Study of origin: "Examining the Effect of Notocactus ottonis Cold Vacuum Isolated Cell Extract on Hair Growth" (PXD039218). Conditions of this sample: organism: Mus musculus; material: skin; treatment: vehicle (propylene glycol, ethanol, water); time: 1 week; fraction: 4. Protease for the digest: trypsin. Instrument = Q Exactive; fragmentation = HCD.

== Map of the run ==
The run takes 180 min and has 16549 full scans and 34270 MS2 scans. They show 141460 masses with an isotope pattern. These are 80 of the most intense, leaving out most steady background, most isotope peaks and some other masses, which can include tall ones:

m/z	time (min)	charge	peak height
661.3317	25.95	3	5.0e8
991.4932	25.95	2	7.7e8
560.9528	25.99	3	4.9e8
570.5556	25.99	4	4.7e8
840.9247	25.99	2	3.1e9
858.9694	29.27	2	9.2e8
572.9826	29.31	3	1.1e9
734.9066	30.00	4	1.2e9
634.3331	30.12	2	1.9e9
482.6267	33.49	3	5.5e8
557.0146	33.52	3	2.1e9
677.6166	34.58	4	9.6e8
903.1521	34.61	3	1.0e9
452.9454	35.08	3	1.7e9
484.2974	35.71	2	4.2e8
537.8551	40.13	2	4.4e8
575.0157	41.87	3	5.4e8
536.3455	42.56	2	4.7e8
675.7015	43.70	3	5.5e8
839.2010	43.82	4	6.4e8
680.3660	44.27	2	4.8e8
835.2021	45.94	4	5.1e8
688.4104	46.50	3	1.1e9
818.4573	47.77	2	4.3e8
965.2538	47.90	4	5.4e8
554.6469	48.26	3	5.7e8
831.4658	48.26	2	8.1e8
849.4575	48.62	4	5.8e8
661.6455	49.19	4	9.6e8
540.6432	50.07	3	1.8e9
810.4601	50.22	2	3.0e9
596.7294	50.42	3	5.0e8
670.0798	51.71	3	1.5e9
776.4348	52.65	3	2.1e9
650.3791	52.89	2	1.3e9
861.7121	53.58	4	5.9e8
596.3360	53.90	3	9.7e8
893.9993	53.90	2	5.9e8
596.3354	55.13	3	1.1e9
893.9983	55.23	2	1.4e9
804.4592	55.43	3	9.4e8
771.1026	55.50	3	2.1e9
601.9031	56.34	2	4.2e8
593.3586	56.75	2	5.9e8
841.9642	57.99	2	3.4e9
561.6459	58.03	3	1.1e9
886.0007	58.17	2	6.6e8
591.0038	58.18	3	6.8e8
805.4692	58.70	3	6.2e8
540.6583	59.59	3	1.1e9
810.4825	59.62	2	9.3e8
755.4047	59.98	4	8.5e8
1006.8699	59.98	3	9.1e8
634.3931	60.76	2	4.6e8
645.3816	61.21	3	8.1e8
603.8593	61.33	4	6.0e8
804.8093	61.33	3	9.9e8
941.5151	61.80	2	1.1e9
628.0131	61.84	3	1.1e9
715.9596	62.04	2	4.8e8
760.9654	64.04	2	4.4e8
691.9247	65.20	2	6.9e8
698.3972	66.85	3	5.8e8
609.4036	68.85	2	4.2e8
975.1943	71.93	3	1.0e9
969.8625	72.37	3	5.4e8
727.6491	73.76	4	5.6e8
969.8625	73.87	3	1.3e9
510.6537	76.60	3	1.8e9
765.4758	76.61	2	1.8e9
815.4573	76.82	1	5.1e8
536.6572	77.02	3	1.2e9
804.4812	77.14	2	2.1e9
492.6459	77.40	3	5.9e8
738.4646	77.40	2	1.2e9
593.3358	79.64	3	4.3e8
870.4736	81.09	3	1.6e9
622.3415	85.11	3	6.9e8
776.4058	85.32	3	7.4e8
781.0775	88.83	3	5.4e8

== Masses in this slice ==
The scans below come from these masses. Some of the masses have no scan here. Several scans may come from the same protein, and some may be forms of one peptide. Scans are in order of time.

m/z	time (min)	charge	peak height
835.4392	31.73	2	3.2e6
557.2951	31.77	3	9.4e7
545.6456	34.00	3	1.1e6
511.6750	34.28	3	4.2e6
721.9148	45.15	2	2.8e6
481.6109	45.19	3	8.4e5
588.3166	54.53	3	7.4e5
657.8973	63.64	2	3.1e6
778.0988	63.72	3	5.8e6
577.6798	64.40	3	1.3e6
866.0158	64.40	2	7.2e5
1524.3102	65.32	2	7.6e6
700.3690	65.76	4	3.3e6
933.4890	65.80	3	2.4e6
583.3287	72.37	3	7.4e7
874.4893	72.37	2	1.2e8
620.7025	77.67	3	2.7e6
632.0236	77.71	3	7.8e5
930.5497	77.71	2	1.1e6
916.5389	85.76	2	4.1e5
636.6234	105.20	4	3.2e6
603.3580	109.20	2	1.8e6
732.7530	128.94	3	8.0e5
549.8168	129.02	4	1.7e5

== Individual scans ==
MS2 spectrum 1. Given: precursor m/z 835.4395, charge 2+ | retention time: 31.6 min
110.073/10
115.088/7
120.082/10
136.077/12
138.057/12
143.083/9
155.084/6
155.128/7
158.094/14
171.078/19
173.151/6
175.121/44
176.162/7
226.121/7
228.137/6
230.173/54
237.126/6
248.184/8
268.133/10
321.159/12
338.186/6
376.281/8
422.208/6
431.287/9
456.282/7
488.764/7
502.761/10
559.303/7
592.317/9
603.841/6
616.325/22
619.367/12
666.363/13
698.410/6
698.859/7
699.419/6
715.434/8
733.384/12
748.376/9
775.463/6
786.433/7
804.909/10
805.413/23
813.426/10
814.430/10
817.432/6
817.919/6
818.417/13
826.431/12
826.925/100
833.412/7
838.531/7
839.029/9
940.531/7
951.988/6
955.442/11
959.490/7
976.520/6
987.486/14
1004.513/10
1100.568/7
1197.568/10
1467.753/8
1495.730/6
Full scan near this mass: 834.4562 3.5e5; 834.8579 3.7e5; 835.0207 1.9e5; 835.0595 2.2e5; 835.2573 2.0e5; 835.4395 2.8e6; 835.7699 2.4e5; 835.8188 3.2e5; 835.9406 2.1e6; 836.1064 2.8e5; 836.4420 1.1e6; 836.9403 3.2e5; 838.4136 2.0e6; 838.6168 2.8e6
Annotation: 175.121: y1 +R, 338.186: y2 +Y, 666.363: y5 +INT, 955.442: y7 +C[Carbamidomethyl]E, 1197.568: y9 +LE, 715.434: b4, 1004.513: b6 +C[Carbamidomethyl]E, 502.761: b6++, 559.303: b7++ +I, 616.325: b8++ +N, 748.376: b10++ +TY, 158.094: y1-NH3, 321.159: y2-NH3, 422.208: y3-NH3, 456.282: b2-NH3, 698.410: b4-NH3, 987.486: b6-NH3, 1100.568: b7-NH3, 976.520: a6, 826.431: prec-H2O++, 826.925: prec-NH3++, 228.137: int(IN), 136.077: Y immonium, 230.173: intact tag
Interpretation: [TMT6plex]-SRLEC[Carbamidomethyl]EINTYR
Probability correct: 0.99
Could also be: none close
Source protein: Keratin, type I cuticular Ha3-I (Krt33a, Q8K0Y2, Mus musculus) (or a close relative)

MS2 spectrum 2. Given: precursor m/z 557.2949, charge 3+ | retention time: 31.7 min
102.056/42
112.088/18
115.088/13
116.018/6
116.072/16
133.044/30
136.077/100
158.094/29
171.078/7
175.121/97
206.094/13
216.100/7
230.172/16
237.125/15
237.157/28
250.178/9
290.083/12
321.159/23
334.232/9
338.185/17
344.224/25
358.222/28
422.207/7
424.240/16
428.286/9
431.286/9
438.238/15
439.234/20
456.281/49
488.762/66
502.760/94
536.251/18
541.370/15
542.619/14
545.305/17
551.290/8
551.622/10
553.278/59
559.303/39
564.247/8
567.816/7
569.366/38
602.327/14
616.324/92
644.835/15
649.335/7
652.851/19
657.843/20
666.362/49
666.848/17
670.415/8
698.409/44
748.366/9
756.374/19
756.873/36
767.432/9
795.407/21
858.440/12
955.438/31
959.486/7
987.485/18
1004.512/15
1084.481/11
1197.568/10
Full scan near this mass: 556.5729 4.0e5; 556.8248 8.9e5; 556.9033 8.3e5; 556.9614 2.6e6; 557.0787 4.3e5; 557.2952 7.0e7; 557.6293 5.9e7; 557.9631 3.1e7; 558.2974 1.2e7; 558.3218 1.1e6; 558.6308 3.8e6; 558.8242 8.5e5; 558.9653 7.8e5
The same neutral mass as scan 1, at another charge and at about the same time. Recurring here: scan 1's b6++, b7++, b8++, y1, y2, y5, y7 and y9.
Annotation: 175.121: y1 +R, 338.185: y2 +Y, 439.234: y3 +T, 553.278: y4 +N, 666.362: y5 +I, 795.407: y6 +E, 955.438: y7 +C[Carbamidomethyl], 1084.481: y8 +E, 1197.568: y9 +L, 237.157: b2++ +[TMT6plex]-SR, 358.222: b4++ +LE, 438.238: b5++ +C[Carbamidomethyl], 1004.512: b6 +E, 502.760: b6++, 559.303: b7++ +I, 616.324: b8++ +N, 666.848: b9++ +T, 158.094: y1-NH3, 321.159: y2-NH3, 422.207: y3-NH3, 536.251: y4-NH3, 649.335: y5-NH3, 456.281: b2-NH3, 569.366: b3-NH3, 698.409: b4-NH3, 858.440: b5-NH3, 987.485: b6-NH3, 657.843: b9-H2O++, 551.290: prec-H2O+++, 551.622: prec-NH3+++, 216.100: int(NT), 290.083: int(EC[Carbamidomethyl]), 102.056: E immonium, 112.088: R-NH3 immonium, 133.044: C(cam) immonium, 136.077: Y immonium, 230.172: intact tag
Interpretation: [TMT6plex]-SRLEC[Carbamidomethyl]EINTYR
Probability correct: 0.99
Could also be: none close
Source protein: Keratin, type I cuticular Ha3-I (Krt33a, Q8K0Y2, Mus musculus) (or a close relative)

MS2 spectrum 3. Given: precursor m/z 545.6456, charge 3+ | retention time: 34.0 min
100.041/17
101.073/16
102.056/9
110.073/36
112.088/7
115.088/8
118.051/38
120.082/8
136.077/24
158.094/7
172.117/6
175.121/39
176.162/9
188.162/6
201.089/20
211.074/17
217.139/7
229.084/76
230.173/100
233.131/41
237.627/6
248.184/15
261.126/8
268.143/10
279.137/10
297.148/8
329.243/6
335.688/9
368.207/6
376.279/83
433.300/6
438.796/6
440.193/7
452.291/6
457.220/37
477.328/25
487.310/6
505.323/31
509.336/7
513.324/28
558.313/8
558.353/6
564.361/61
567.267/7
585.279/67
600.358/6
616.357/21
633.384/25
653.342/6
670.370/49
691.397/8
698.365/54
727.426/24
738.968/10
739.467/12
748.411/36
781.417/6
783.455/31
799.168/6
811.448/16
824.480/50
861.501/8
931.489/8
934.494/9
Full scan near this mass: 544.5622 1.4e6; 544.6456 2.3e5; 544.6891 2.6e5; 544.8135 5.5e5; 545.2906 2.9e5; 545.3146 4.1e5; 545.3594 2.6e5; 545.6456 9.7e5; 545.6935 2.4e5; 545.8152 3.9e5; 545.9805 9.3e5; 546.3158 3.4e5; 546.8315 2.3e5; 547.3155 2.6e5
Annotation: 376.279: y1 +K[TMT6plex], 477.328: y2 +T, 564.361: y3 +S, 727.426: y4 +Y, 824.480: y5 +P, 457.220: b4, 585.279: b5 +Q, 698.365: b6 +L, 811.448: b7 +I, 268.143: b2-NH3, 440.193: b4-NH3, 567.267: b5-H2O, 101.073: a1, 670.370: a6, 783.455: a7, 452.291: int(QLIP), 112.088: R-NH3 immonium, 136.077: Y immonium, 230.173: intact tag
Interpretation: QRGDQLIPYSTK[TMT6plex]
Probability correct: 0.99
Could also be: none close
Source protein: Transmembrane protein 43 (Tmem43, Q9DBS1, Mus musculus)

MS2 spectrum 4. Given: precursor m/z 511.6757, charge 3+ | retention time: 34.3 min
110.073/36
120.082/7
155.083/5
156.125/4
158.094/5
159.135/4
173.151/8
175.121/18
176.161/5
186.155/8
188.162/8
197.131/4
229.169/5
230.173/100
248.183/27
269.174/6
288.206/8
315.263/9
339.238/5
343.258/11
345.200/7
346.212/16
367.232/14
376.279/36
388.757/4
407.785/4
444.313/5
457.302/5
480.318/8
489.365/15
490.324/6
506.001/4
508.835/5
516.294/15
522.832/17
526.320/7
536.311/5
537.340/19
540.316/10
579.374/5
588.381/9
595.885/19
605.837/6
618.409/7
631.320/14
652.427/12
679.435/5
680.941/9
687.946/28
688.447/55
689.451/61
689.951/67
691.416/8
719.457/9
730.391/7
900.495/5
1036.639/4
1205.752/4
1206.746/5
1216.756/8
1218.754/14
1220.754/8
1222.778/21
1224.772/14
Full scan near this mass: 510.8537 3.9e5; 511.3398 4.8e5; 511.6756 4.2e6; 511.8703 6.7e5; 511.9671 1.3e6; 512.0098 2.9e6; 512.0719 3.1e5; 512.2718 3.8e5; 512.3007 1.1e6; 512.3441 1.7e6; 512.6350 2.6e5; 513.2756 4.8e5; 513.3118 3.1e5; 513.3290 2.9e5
Annotation: 376.279: y1 +K[TMT6plex], 489.365: y2 +L, 618.409: y3 +E, 719.457: y4 +T, 595.885: y6++ +NK[TMT6plex], 343.258: b1 +[TMT6plex]-L, 457.302: b2 +N, 407.785: b3++ +K[TMT6plex], 522.832: b5++ +TE, 579.374: b6++ +L, 315.263: a1, 506.001: prec-NH3+++, 230.173: intact tag
Interpretation: [TMT6plex]-LNK[TMT6plex]TELK[TMT6plex]
Probability correct: 0.99
Could also be: none close
Source protein: Protein S100-A4 (S100a4, P07091, Mus musculus)

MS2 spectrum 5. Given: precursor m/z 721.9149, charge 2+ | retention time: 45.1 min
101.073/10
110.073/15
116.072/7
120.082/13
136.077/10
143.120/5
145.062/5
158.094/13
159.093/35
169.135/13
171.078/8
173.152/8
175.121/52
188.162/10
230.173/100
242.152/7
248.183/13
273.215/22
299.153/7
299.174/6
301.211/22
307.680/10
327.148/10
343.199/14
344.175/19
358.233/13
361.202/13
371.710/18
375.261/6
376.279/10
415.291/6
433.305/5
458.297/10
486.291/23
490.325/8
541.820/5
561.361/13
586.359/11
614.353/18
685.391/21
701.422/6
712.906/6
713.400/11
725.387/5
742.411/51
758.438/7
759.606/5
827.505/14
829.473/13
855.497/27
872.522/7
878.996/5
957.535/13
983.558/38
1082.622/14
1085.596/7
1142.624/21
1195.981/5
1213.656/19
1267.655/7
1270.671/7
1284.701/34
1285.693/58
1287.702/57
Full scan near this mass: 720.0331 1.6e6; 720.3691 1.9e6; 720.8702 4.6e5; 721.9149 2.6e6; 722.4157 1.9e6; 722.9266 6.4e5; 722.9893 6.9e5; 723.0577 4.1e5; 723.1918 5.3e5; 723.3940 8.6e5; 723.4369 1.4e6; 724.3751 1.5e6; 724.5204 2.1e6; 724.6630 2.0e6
Annotation: 175.121: y1 +R, 361.202: y2 +W, 701.422: y5 +LQV, 758.438: y6 +G, 829.473: y7 +A, 957.535: y8 +Q, 1085.596: y9 +Q, 1142.624: y10 +G, 301.211: b1 +[TMT6plex]-A, 358.233: b2 +G, 486.291: b3 +Q, 614.353: b4 +Q, 685.391: b5 +A, 742.411: b6 +G, 855.497: b7 +L, 983.558: b8 +Q, 1082.622: b9 +V, 158.094: y1-NH3, 344.175: y2-NH3, 725.387: b6-NH3, 273.215: a1, 458.297: a3, 586.359: a4, 827.505: a7, 712.906: prec-H2O++, 713.400: prec-NH3++, 242.152: int(LQ), 299.174: int(GLQ), 101.073: Q immonium, 159.093: W immonium, 230.173: intact tag
Interpretation: [TMT6plex]-AGQQAGLQVWR
Probability correct: 0.99
Could also be: none close
Source protein: Scinderin (Scin, Q60604, Mus musculus)

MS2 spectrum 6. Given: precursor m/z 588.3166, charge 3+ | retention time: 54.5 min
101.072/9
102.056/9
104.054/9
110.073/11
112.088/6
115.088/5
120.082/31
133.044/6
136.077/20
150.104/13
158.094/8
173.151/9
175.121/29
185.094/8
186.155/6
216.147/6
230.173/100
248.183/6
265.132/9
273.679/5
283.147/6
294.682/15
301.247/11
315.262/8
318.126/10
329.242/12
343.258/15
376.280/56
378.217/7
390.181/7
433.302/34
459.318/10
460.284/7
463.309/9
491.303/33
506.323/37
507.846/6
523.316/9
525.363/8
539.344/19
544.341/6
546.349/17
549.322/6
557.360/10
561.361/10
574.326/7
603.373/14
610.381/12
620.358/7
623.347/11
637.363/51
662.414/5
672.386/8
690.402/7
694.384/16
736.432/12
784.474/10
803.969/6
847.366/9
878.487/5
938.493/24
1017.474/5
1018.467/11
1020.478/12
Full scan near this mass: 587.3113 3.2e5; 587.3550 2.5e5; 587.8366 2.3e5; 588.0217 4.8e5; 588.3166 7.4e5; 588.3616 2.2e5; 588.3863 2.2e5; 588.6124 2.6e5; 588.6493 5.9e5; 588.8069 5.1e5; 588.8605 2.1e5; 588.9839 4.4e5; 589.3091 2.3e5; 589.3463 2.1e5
Annotation: 376.280: y1 +K[TMT6plex], 523.316: y2 +M[Oxidation], 343.258: b1 +[TMT6plex]-L, 506.323: b2 +Y, 637.363: b3 +M, 736.432: b4 +V, 938.493: b6 +SD, 459.318: y2-CH4SO, 546.349: y3-CH4SO, 603.373: y4-CH4SO, 690.402: y5-CH4SO, 315.262: a1, 104.054: M immonium, 136.077: Y immonium, 230.173: intact tag
Interpretation: [TMT6plex]-LYMVSDASGSM[Oxidation]K[TMT6plex]
Probability correct: 0.99
Could also be: none close
Source protein: Scinderin (Scin, Q60604, Mus musculus)

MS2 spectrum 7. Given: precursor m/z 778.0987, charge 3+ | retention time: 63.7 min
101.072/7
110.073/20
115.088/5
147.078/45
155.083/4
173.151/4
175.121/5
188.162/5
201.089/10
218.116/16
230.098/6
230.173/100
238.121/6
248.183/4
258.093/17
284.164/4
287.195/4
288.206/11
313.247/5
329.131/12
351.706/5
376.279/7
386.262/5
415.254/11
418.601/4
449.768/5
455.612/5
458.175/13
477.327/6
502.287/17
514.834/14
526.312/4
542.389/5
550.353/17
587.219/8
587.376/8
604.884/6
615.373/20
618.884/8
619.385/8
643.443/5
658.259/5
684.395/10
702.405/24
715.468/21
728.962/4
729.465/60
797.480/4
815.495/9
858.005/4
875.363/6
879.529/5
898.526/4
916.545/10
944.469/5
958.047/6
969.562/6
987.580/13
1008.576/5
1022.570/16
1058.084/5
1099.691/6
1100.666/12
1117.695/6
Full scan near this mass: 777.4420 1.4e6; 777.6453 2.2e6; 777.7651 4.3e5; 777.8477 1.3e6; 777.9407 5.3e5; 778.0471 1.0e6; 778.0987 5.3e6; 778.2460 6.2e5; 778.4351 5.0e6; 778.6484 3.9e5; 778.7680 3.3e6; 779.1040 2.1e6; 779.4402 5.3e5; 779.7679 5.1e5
Annotation: 147.078: y1 +Q, 218.116: y2 +A, 875.363: y8, 287.195: b1 +[TMT6plex]-G, 415.254: b2 +Q, 502.287: b3 +S, 615.373: b4 +I, 702.405: b5 +S, 815.495: b6 +I, 916.545: b7 +T, 987.580: b8 +A, 1100.666: b9 +I, 729.465: b10++ +K[TMT6plex], 858.005: b12++ +PC[Carbamidomethyl], 958.047: b14++ +AE, 1022.570: b15++ +E, 1058.084: b16++ +A, 201.089: y2-NH3, 684.395: b5-H2O, 797.480: b6-H2O, 898.526: b7-H2O, 969.562: b8-H2O, 587.376: a4, 230.098: int(PC[Carbamidomethyl]-CO), 258.093: int(PC[Carbamidomethyl]), 329.131: int(PC[Carbamidomethyl]A), 458.175: int(PC[Carbamidomethyl]AE), 542.389: int(AIK[TMT6plex]), 587.219: int(PC[Carbamidomethyl]AEE), 643.443: int(TAIK[TMT6plex]), 658.259: int(PC[Carbamidomethyl]AEEA), 101.072: Q immonium, 230.173: intact tag
Interpretation: [TMT6plex]-GQSISITAIK[TMT6plex]PC[Carbamidomethyl]AEEAAQ
Probability correct: 0.99
Could also be: none close
Source protein: Complement component C7 (C7, D3YXF5, Mus musculus)

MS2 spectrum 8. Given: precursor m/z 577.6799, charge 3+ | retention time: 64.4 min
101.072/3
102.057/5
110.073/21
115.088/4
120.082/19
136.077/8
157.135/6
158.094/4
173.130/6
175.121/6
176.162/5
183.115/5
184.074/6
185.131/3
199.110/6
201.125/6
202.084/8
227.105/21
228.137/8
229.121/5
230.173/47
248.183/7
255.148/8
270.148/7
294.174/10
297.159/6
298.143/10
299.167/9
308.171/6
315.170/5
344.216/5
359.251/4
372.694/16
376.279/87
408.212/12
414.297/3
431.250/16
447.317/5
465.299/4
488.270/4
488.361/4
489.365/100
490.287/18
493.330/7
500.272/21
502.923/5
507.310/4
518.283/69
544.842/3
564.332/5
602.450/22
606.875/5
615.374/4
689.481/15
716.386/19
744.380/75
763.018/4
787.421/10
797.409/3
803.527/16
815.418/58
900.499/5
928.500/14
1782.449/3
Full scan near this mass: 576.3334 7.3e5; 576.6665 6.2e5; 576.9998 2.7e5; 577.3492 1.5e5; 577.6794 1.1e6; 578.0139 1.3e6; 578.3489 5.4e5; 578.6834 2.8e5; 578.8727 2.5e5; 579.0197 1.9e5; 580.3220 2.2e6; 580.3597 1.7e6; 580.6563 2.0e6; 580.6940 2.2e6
Annotation: 376.279: y1 +K[TMT6plex], 489.365: y2 +L, 602.450: y3 +L, 689.481: y4 +S, 803.527: y5 +N, 344.216: b2 +[TMT6plex]-GG, 431.250: b3 +S, 518.283: b4 +S, 744.380: b6 +PE, 815.418: b7 +A, 928.500: b8 +L, 359.251: y1-NH3, 500.272: b4-H2O, 797.409: b7-H2O, 490.287: a4, 716.386: a6, 787.421: a7, 157.135: int(AL-CO), 173.130: int(SL-CO), 183.115: int(SL-H2O), 184.074: int(NS-H2O), 185.131: int(AL), 199.110: int(PE-CO), 201.125: int(SL), 202.084: int(NS), 227.105: int(PE), 228.137: int(LN), 297.159: int(LNS-H2O), 298.143: int(PEA), 315.170: int(LNS), 102.057: E immonium, 230.173: intact tag
Interpretation: [TMT6plex]-GGSSPEALNSLLK[TMT6plex]
Probability correct: 0.99
Could also be: none close
Source protein: Microtubule-actin cross-linking factor 1, isoforms 1/2/3/4 (Macf1, Q9QXZ0, Mus musculus)

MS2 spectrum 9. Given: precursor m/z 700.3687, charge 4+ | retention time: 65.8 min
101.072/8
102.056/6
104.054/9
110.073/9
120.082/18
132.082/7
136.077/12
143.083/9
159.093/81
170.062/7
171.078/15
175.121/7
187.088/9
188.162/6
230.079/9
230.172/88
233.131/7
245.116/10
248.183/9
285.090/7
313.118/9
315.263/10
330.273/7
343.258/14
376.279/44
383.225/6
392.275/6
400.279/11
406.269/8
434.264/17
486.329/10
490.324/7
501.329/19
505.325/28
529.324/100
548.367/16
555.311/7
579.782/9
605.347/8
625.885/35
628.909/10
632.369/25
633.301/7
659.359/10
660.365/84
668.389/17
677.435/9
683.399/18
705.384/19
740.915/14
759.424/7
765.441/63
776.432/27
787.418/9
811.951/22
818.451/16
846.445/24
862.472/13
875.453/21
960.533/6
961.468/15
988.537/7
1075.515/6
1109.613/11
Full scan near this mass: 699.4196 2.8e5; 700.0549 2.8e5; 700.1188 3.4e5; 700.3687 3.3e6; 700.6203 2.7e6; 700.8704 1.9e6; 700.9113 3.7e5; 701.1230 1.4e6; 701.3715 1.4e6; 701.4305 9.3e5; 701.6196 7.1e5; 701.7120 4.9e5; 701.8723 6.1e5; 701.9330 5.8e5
Annotation: 376.279: y1 +K[TMT6plex], 505.325: y2 +E, 668.389: y3 +Y, 765.441: y4 +P, 383.225: y4++, 625.885: y6++ +K[TMT6plex]Q, 683.399: y7++ +D, 740.915: y8++ +D, 776.432: y9++ +A, 811.951: y10++ +A, 862.472: y11++ +T, 343.258: b1 +[TMT6plex]-L, 400.279: b2 +G, 529.324: b3 +E, 660.365: b4 +M, 846.445: b5 +W, 961.468: b6 +N[Deamidated], 1075.515: b7 +N, 315.263: a1, 501.329: a3, 632.369: a4, 818.451: a5, 143.083: int(AA), 230.079: int(N[Deamidated]N), 486.329: int(K[TMT6plex]Q), 659.359: int(ADDK[TMT6plex]), 101.072: Q immonium, 102.056: E immonium, 104.054: M immonium, 136.077: Y immonium, 159.093: W immonium, 230.172: intact tag
Interpretation: [TMT6plex]-LGEMWN[Deamidated]NTAADDK[TMT6plex]QPYEK[TMT6plex]
Probability correct: 0.85
Could also be: [TMT6plex]-LGEMWNN[Deamidated]TAADDK[TMT6plex]QPYEK[TMT6plex] (0.15)
Source protein: High mobility group protein B1 (Hmgb1, P63158, Mus musculus)

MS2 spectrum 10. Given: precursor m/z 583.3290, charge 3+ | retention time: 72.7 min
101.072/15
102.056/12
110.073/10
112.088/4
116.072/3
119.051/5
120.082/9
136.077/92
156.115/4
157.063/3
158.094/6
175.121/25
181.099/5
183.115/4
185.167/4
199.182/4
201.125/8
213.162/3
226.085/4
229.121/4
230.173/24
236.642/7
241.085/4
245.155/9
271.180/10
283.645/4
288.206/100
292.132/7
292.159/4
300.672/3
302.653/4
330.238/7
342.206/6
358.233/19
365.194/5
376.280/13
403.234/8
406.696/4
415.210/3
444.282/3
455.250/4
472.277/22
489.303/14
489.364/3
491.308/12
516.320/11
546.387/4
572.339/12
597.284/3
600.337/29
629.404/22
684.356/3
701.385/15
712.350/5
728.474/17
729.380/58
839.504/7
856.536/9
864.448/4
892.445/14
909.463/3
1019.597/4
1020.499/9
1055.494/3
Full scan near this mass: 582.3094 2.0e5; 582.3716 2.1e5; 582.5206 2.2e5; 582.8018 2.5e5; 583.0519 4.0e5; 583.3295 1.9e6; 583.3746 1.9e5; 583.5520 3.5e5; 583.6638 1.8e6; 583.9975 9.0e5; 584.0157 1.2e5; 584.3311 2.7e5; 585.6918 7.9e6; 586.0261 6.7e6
Annotation: 175.121: y1 +R, 288.206: y2 +I, 403.234: y3 +D, 516.320: y4 +L, 629.404: y5 +L, 728.474: y6 +V, 856.536: y7 +Q, 1019.597: y8 +Y, 358.233: b1 +[TMT6plex]-Q, 472.277: b2 +N, 600.337: b3 +Q, 729.380: b4 +E, 892.445: b5 +Y, 1020.499: b6 +Q, 158.094: y1-NH3, 271.180: y2-NH3, 839.504: y7-NH3, 455.250: b2-NH3, 712.350: b4-NH3, 330.238: a1, 444.282: a2, 572.339: a3, 701.385: a4, 864.448: a5, 185.167: int(VL-CO), 201.125: int(LD-CO), 213.162: int(VL), 229.121: int(LD), 292.132: int(YQ), 342.206: int(LLD), 101.072: Q immonium, 102.056: E immonium, 112.088: R-NH3 immonium, 136.077: Y immonium, 230.173: intact tag
Interpretation: [TMT6plex]-QNQEYQVLLDIR
Probability correct: 0.99
Could also be: none close
Source protein: Keratin, type I cuticular Ha3-I (Krt33a, Q8K0Y2, Mus musculus) (or a close relative)

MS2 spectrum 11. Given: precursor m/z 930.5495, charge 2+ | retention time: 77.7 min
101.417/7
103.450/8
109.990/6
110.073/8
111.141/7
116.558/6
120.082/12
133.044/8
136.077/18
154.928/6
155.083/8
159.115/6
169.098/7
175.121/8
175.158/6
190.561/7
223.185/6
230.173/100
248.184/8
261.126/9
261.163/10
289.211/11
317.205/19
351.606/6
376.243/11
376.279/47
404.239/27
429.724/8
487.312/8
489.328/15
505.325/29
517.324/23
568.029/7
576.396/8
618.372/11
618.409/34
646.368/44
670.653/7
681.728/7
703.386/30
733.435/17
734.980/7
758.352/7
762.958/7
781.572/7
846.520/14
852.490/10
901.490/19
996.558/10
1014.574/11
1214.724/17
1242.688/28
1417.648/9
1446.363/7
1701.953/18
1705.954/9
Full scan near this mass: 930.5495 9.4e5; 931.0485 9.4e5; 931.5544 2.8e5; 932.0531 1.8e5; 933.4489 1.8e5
Annotation: 376.279: y1 +K[TMT6plex], 505.325: y2 +E, 618.409: y3 +I, 733.435: y4 +D, 846.520: y5 +L, 1214.724: y9, 317.205: b1 +[TMT6plex]-S, 404.239: b2 +S, 517.324: b3 +L, 646.368: b4 +E, 703.386: b5 +G, 901.490: b7 +PT, 1014.574: b8 +I, 1242.688: b10 +LD, 487.312: y2-H2O, 996.558: b8-H2O, 289.211: a1, 376.243: a2, 489.328: a3, 618.372: a4, 155.083: int(GP), 230.173: intact tag
Interpretation: [TMT6plex]-SSLEGPTILDIEK[TMT6plex]
Probability correct: 0.99
Could also be: none close
Source protein: Cytoplasmic FMR1-interacting protein 1 (Cyfip1, Q7TMB8, Mus musculus)

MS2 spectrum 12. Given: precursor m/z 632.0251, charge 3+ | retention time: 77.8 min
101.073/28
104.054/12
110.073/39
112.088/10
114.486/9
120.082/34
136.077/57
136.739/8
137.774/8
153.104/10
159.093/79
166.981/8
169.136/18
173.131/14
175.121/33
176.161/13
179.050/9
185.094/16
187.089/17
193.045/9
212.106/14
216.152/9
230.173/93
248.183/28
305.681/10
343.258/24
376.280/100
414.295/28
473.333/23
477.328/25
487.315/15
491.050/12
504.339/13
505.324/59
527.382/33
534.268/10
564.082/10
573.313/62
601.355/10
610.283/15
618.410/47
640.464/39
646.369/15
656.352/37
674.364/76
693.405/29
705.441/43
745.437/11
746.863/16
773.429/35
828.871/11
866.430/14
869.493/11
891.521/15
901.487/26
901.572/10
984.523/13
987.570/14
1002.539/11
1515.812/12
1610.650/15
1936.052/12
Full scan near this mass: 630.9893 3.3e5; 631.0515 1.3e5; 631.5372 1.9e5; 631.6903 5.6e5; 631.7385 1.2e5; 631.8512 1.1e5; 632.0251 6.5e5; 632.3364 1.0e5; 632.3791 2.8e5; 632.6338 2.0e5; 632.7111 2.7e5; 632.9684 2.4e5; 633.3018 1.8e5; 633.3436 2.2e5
Annotation: 376.280: y1 +K[TMT6plex], 505.324: y2 +E, 618.410: y3 +L, 705.441: y4 +S, 891.521: y5 +W, 573.313: b3 +[TMT6plex]-DLD, 674.364: b4 +T, 773.429: b5 +V, 901.487: b6 +Q, 1002.539: b7 +T, 487.315: y2-H2O, 601.355: y8-H2O++, 656.352: b4-H2O, 984.523: b7-H2O, 646.369: a4, 745.437: a5, 101.073: Q immonium, 159.093: W immonium, 230.173: intact tag
Interpretation: [TMT6plex]-DLDTVQTWSLEK[TMT6plex] at M+1
Probability correct: 0.98
Could also be: none close
Source protein: Microtubule-actin cross-linking factor 1, isoforms 1/2/3/4 (Macf1, Q9QXZ0, Mus musculus)

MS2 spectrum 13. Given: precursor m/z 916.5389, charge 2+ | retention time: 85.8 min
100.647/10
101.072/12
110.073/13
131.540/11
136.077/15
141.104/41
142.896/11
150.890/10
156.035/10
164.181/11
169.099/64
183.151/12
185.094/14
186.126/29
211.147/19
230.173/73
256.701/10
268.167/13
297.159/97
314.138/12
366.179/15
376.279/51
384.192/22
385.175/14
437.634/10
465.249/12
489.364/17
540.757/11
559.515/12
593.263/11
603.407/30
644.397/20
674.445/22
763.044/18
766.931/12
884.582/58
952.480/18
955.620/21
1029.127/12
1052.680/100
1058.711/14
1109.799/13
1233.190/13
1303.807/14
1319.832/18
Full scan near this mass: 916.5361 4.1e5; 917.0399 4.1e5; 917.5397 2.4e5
Annotation: 376.279: y1 +K[TMT6plex], 489.364: y2 +L, 603.407: y3 +N, 674.445: y4 +A, 884.582: y6 +PL, 955.620: y7 +A, 1052.680: y8 +P, 1319.832: y11 +PAV, 314.138: b3 +[Acetyl]-SSP, 385.175: b4 +A, 593.263: b6-NH3, 268.167: int(PAV), 297.159: int(PAQ), 384.192: int(SPAQ), 465.249: int(PAQPA), 101.072: Q immonium, 230.173: intact tag
Interpretation: [Acetyl]-SSPAQPAVPAPLANLK[TMT6plex]
Probability correct: 0.99
Could also be: none close
Source protein: Aldehyde dehydrogenase, cytosolic 1 (Aldh1a7, O35945, Mus musculus)

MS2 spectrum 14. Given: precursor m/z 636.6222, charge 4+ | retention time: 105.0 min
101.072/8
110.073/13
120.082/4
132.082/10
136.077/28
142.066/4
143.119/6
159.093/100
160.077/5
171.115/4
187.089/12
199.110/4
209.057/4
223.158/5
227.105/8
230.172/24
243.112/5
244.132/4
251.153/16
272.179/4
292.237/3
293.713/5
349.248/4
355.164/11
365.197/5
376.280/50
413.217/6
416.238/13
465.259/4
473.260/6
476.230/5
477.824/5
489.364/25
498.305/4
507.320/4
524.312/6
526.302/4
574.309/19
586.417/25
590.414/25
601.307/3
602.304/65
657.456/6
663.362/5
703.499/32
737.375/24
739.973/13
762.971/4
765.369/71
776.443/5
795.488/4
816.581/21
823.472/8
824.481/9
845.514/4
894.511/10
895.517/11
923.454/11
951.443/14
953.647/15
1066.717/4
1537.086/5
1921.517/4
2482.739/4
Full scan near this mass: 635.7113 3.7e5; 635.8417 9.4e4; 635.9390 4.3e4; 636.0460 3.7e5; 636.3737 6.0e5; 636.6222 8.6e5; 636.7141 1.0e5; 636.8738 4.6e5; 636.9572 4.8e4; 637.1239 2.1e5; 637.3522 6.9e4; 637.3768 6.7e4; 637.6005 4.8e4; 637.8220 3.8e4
Annotation: 376.280: y1 +K[TMT6plex], 489.364: y2 +L, 590.414: y3 +T, 703.499: y4 +L, 816.581: y5 +L, 953.647: y6 +H, 739.973: y11++, 416.238: b2 +[TMT6plex]-AD, 473.260: b3 +G, 602.304: b4 +E, 765.369: b5 +Y, 951.443: b6 +W, 574.309: a4, 737.375: a5, 923.454: a6, 143.119: int(LG-CO), 171.115: int(LG), 223.158: int(LH-CO), 243.112: int(QN), 251.153: int(LH), 365.197: int(NLH), 413.217: int(GLQN), 101.072: Q immonium, 110.073: H immonium, 136.077: Y immonium, 159.093: W immonium, 230.172: intact tag
Interpretation: [TMT6plex]-ADGEYWLGLQNLHLLTLK[TMT6plex] at M+1
Probability correct: 0.99
Could also be: none close
Source protein: Microfibril-associated glycoprotein 4 (Mfap4, Q9D1H9, Mus musculus)

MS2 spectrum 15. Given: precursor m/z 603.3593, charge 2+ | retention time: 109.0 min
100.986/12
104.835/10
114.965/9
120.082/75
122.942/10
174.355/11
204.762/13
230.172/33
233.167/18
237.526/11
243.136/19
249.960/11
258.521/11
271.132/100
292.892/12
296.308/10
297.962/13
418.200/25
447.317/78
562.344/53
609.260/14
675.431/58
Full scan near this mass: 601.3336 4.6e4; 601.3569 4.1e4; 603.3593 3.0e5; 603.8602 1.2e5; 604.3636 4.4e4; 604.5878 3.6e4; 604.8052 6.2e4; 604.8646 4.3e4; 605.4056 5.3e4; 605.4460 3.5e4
Annotation: -
Interpretation: unassigned

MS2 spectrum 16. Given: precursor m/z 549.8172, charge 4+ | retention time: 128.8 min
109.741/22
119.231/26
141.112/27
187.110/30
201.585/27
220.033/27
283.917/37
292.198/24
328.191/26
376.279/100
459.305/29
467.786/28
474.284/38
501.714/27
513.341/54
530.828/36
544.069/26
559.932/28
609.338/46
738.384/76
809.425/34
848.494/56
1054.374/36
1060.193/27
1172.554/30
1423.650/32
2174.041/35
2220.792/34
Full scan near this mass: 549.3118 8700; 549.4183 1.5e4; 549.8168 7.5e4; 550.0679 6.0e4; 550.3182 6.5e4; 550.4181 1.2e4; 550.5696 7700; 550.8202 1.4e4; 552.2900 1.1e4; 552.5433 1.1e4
Annotation: 376.279: y1 +K[TMT6plex], 513.341: y2 +H, 848.494: y5 +STF, 474.284: y6++ +V, 530.828: y7++ +I, 609.338: b5, 738.384: b6 +E, 809.425: b7 +A, 187.110: int(VS), 328.191: int(LDV)
Interpretation: [Acetyl]-ARPLEEALDVIVSTFHK[TMT6plex]
Probability correct: 0.99
Could also be: none close
Source protein: Protein S100-A4 (S100a4, P07091, Mus musculus)

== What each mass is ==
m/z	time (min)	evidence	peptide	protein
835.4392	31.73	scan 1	[TMT6plex]-SRLEC[Carbamidomethyl]EINTYR	Krt33a (or a close relative)
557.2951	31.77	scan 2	[TMT6plex]-SRLEC[Carbamidomethyl]EINTYR	Krt33a (or a close relative)
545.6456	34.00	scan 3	QRGDQLIPYSTK[TMT6plex]	Tmem43
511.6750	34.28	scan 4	[TMT6plex]-LNK[TMT6plex]TELK[TMT6plex]	S100a4
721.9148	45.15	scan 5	[TMT6plex]-AGQQAGLQVWR	Scin
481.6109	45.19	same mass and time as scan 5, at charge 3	[TMT6plex]-AGQQAGLQVWR	Scin
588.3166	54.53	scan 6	[TMT6plex]-LYMVSDASGSM[Oxidation]K[TMT6plex]	Scin
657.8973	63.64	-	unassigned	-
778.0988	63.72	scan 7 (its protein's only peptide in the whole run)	[TMT6plex]-GQSISITAIK[TMT6plex]PC[Carbamidomethyl]AEEAAQ	C7 (rests on one peptide)
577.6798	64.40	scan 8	[TMT6plex]-GGSSPEALNSLLK[TMT6plex]	Macf1
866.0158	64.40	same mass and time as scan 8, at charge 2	[TMT6plex]-GGSSPEALNSLLK[TMT6plex]	Macf1
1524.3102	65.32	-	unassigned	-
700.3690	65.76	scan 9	[TMT6plex]-LGEMWN[Deamidated]NTAADDK[TMT6plex]QPYEK[TMT6plex] (site uncertain)	Hmgb1
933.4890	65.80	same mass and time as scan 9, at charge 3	[TMT6plex]-LGEMWN[Deamidated]NTAADDK[TMT6plex]QPYEK[TMT6plex] (site uncertain)	Hmgb1
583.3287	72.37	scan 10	[TMT6plex]-QNQEYQVLLDIR	Krt33a (or a close relative)
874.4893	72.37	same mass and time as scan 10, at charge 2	[TMT6plex]-QNQEYQVLLDIR	Krt33a (or a close relative)
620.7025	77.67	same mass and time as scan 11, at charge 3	[TMT6plex]-SSLEGPTILDIEK[TMT6plex]	Cyfip1
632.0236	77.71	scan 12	[TMT6plex]-DLDTVQTWSLEK[TMT6plex] at M+1	Macf1
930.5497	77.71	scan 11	[TMT6plex]-SSLEGPTILDIEK[TMT6plex]	Cyfip1
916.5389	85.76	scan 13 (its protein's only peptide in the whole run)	[Acetyl]-SSPAQPAVPAPLANLK[TMT6plex]	Aldh1a7 (rests on one peptide)
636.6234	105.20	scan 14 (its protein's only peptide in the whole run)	[TMT6plex]-ADGEYWLGLQNLHLLTLK[TMT6plex] at M+1	Mfap4 (rests on one peptide)
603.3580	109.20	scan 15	unassigned	-
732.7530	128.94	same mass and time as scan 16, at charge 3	[Acetyl]-ARPLEEALDVIVSTFHK[TMT6plex]	S100a4
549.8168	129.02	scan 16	[Acetyl]-ARPLEEALDVIVSTFHK[TMT6plex]	S100a4

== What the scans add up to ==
- Scans 1, 2 and 10: 2 peptides of Keratin, type I cuticular Ha3-I (Krt33a, Q8K0Y2, Mus musculus). These scans cover residues 335-357 of its 404 residues.
- Scans 4 and 16: 2 peptides of Protein S100-A4 (S100a4, P07091, Mus musculus). These scans cover residues 2-18 and 29-35 of its 101 residues.
- Scans 5 and 6: 2 peptides of Scinderin (Scin, Q60604, Mus musculus). These scans cover residues 13-23 and 251-262 of its 715 residues.
- Scans 8 and 12: 2 peptides of Microtubule-actin cross-linking factor 1, isoforms 1/2/3/4 (Macf1, Q9QXZ0, Mus musculus). These scans cover residues 966-977 and 3873-3885 of its 7354 residues.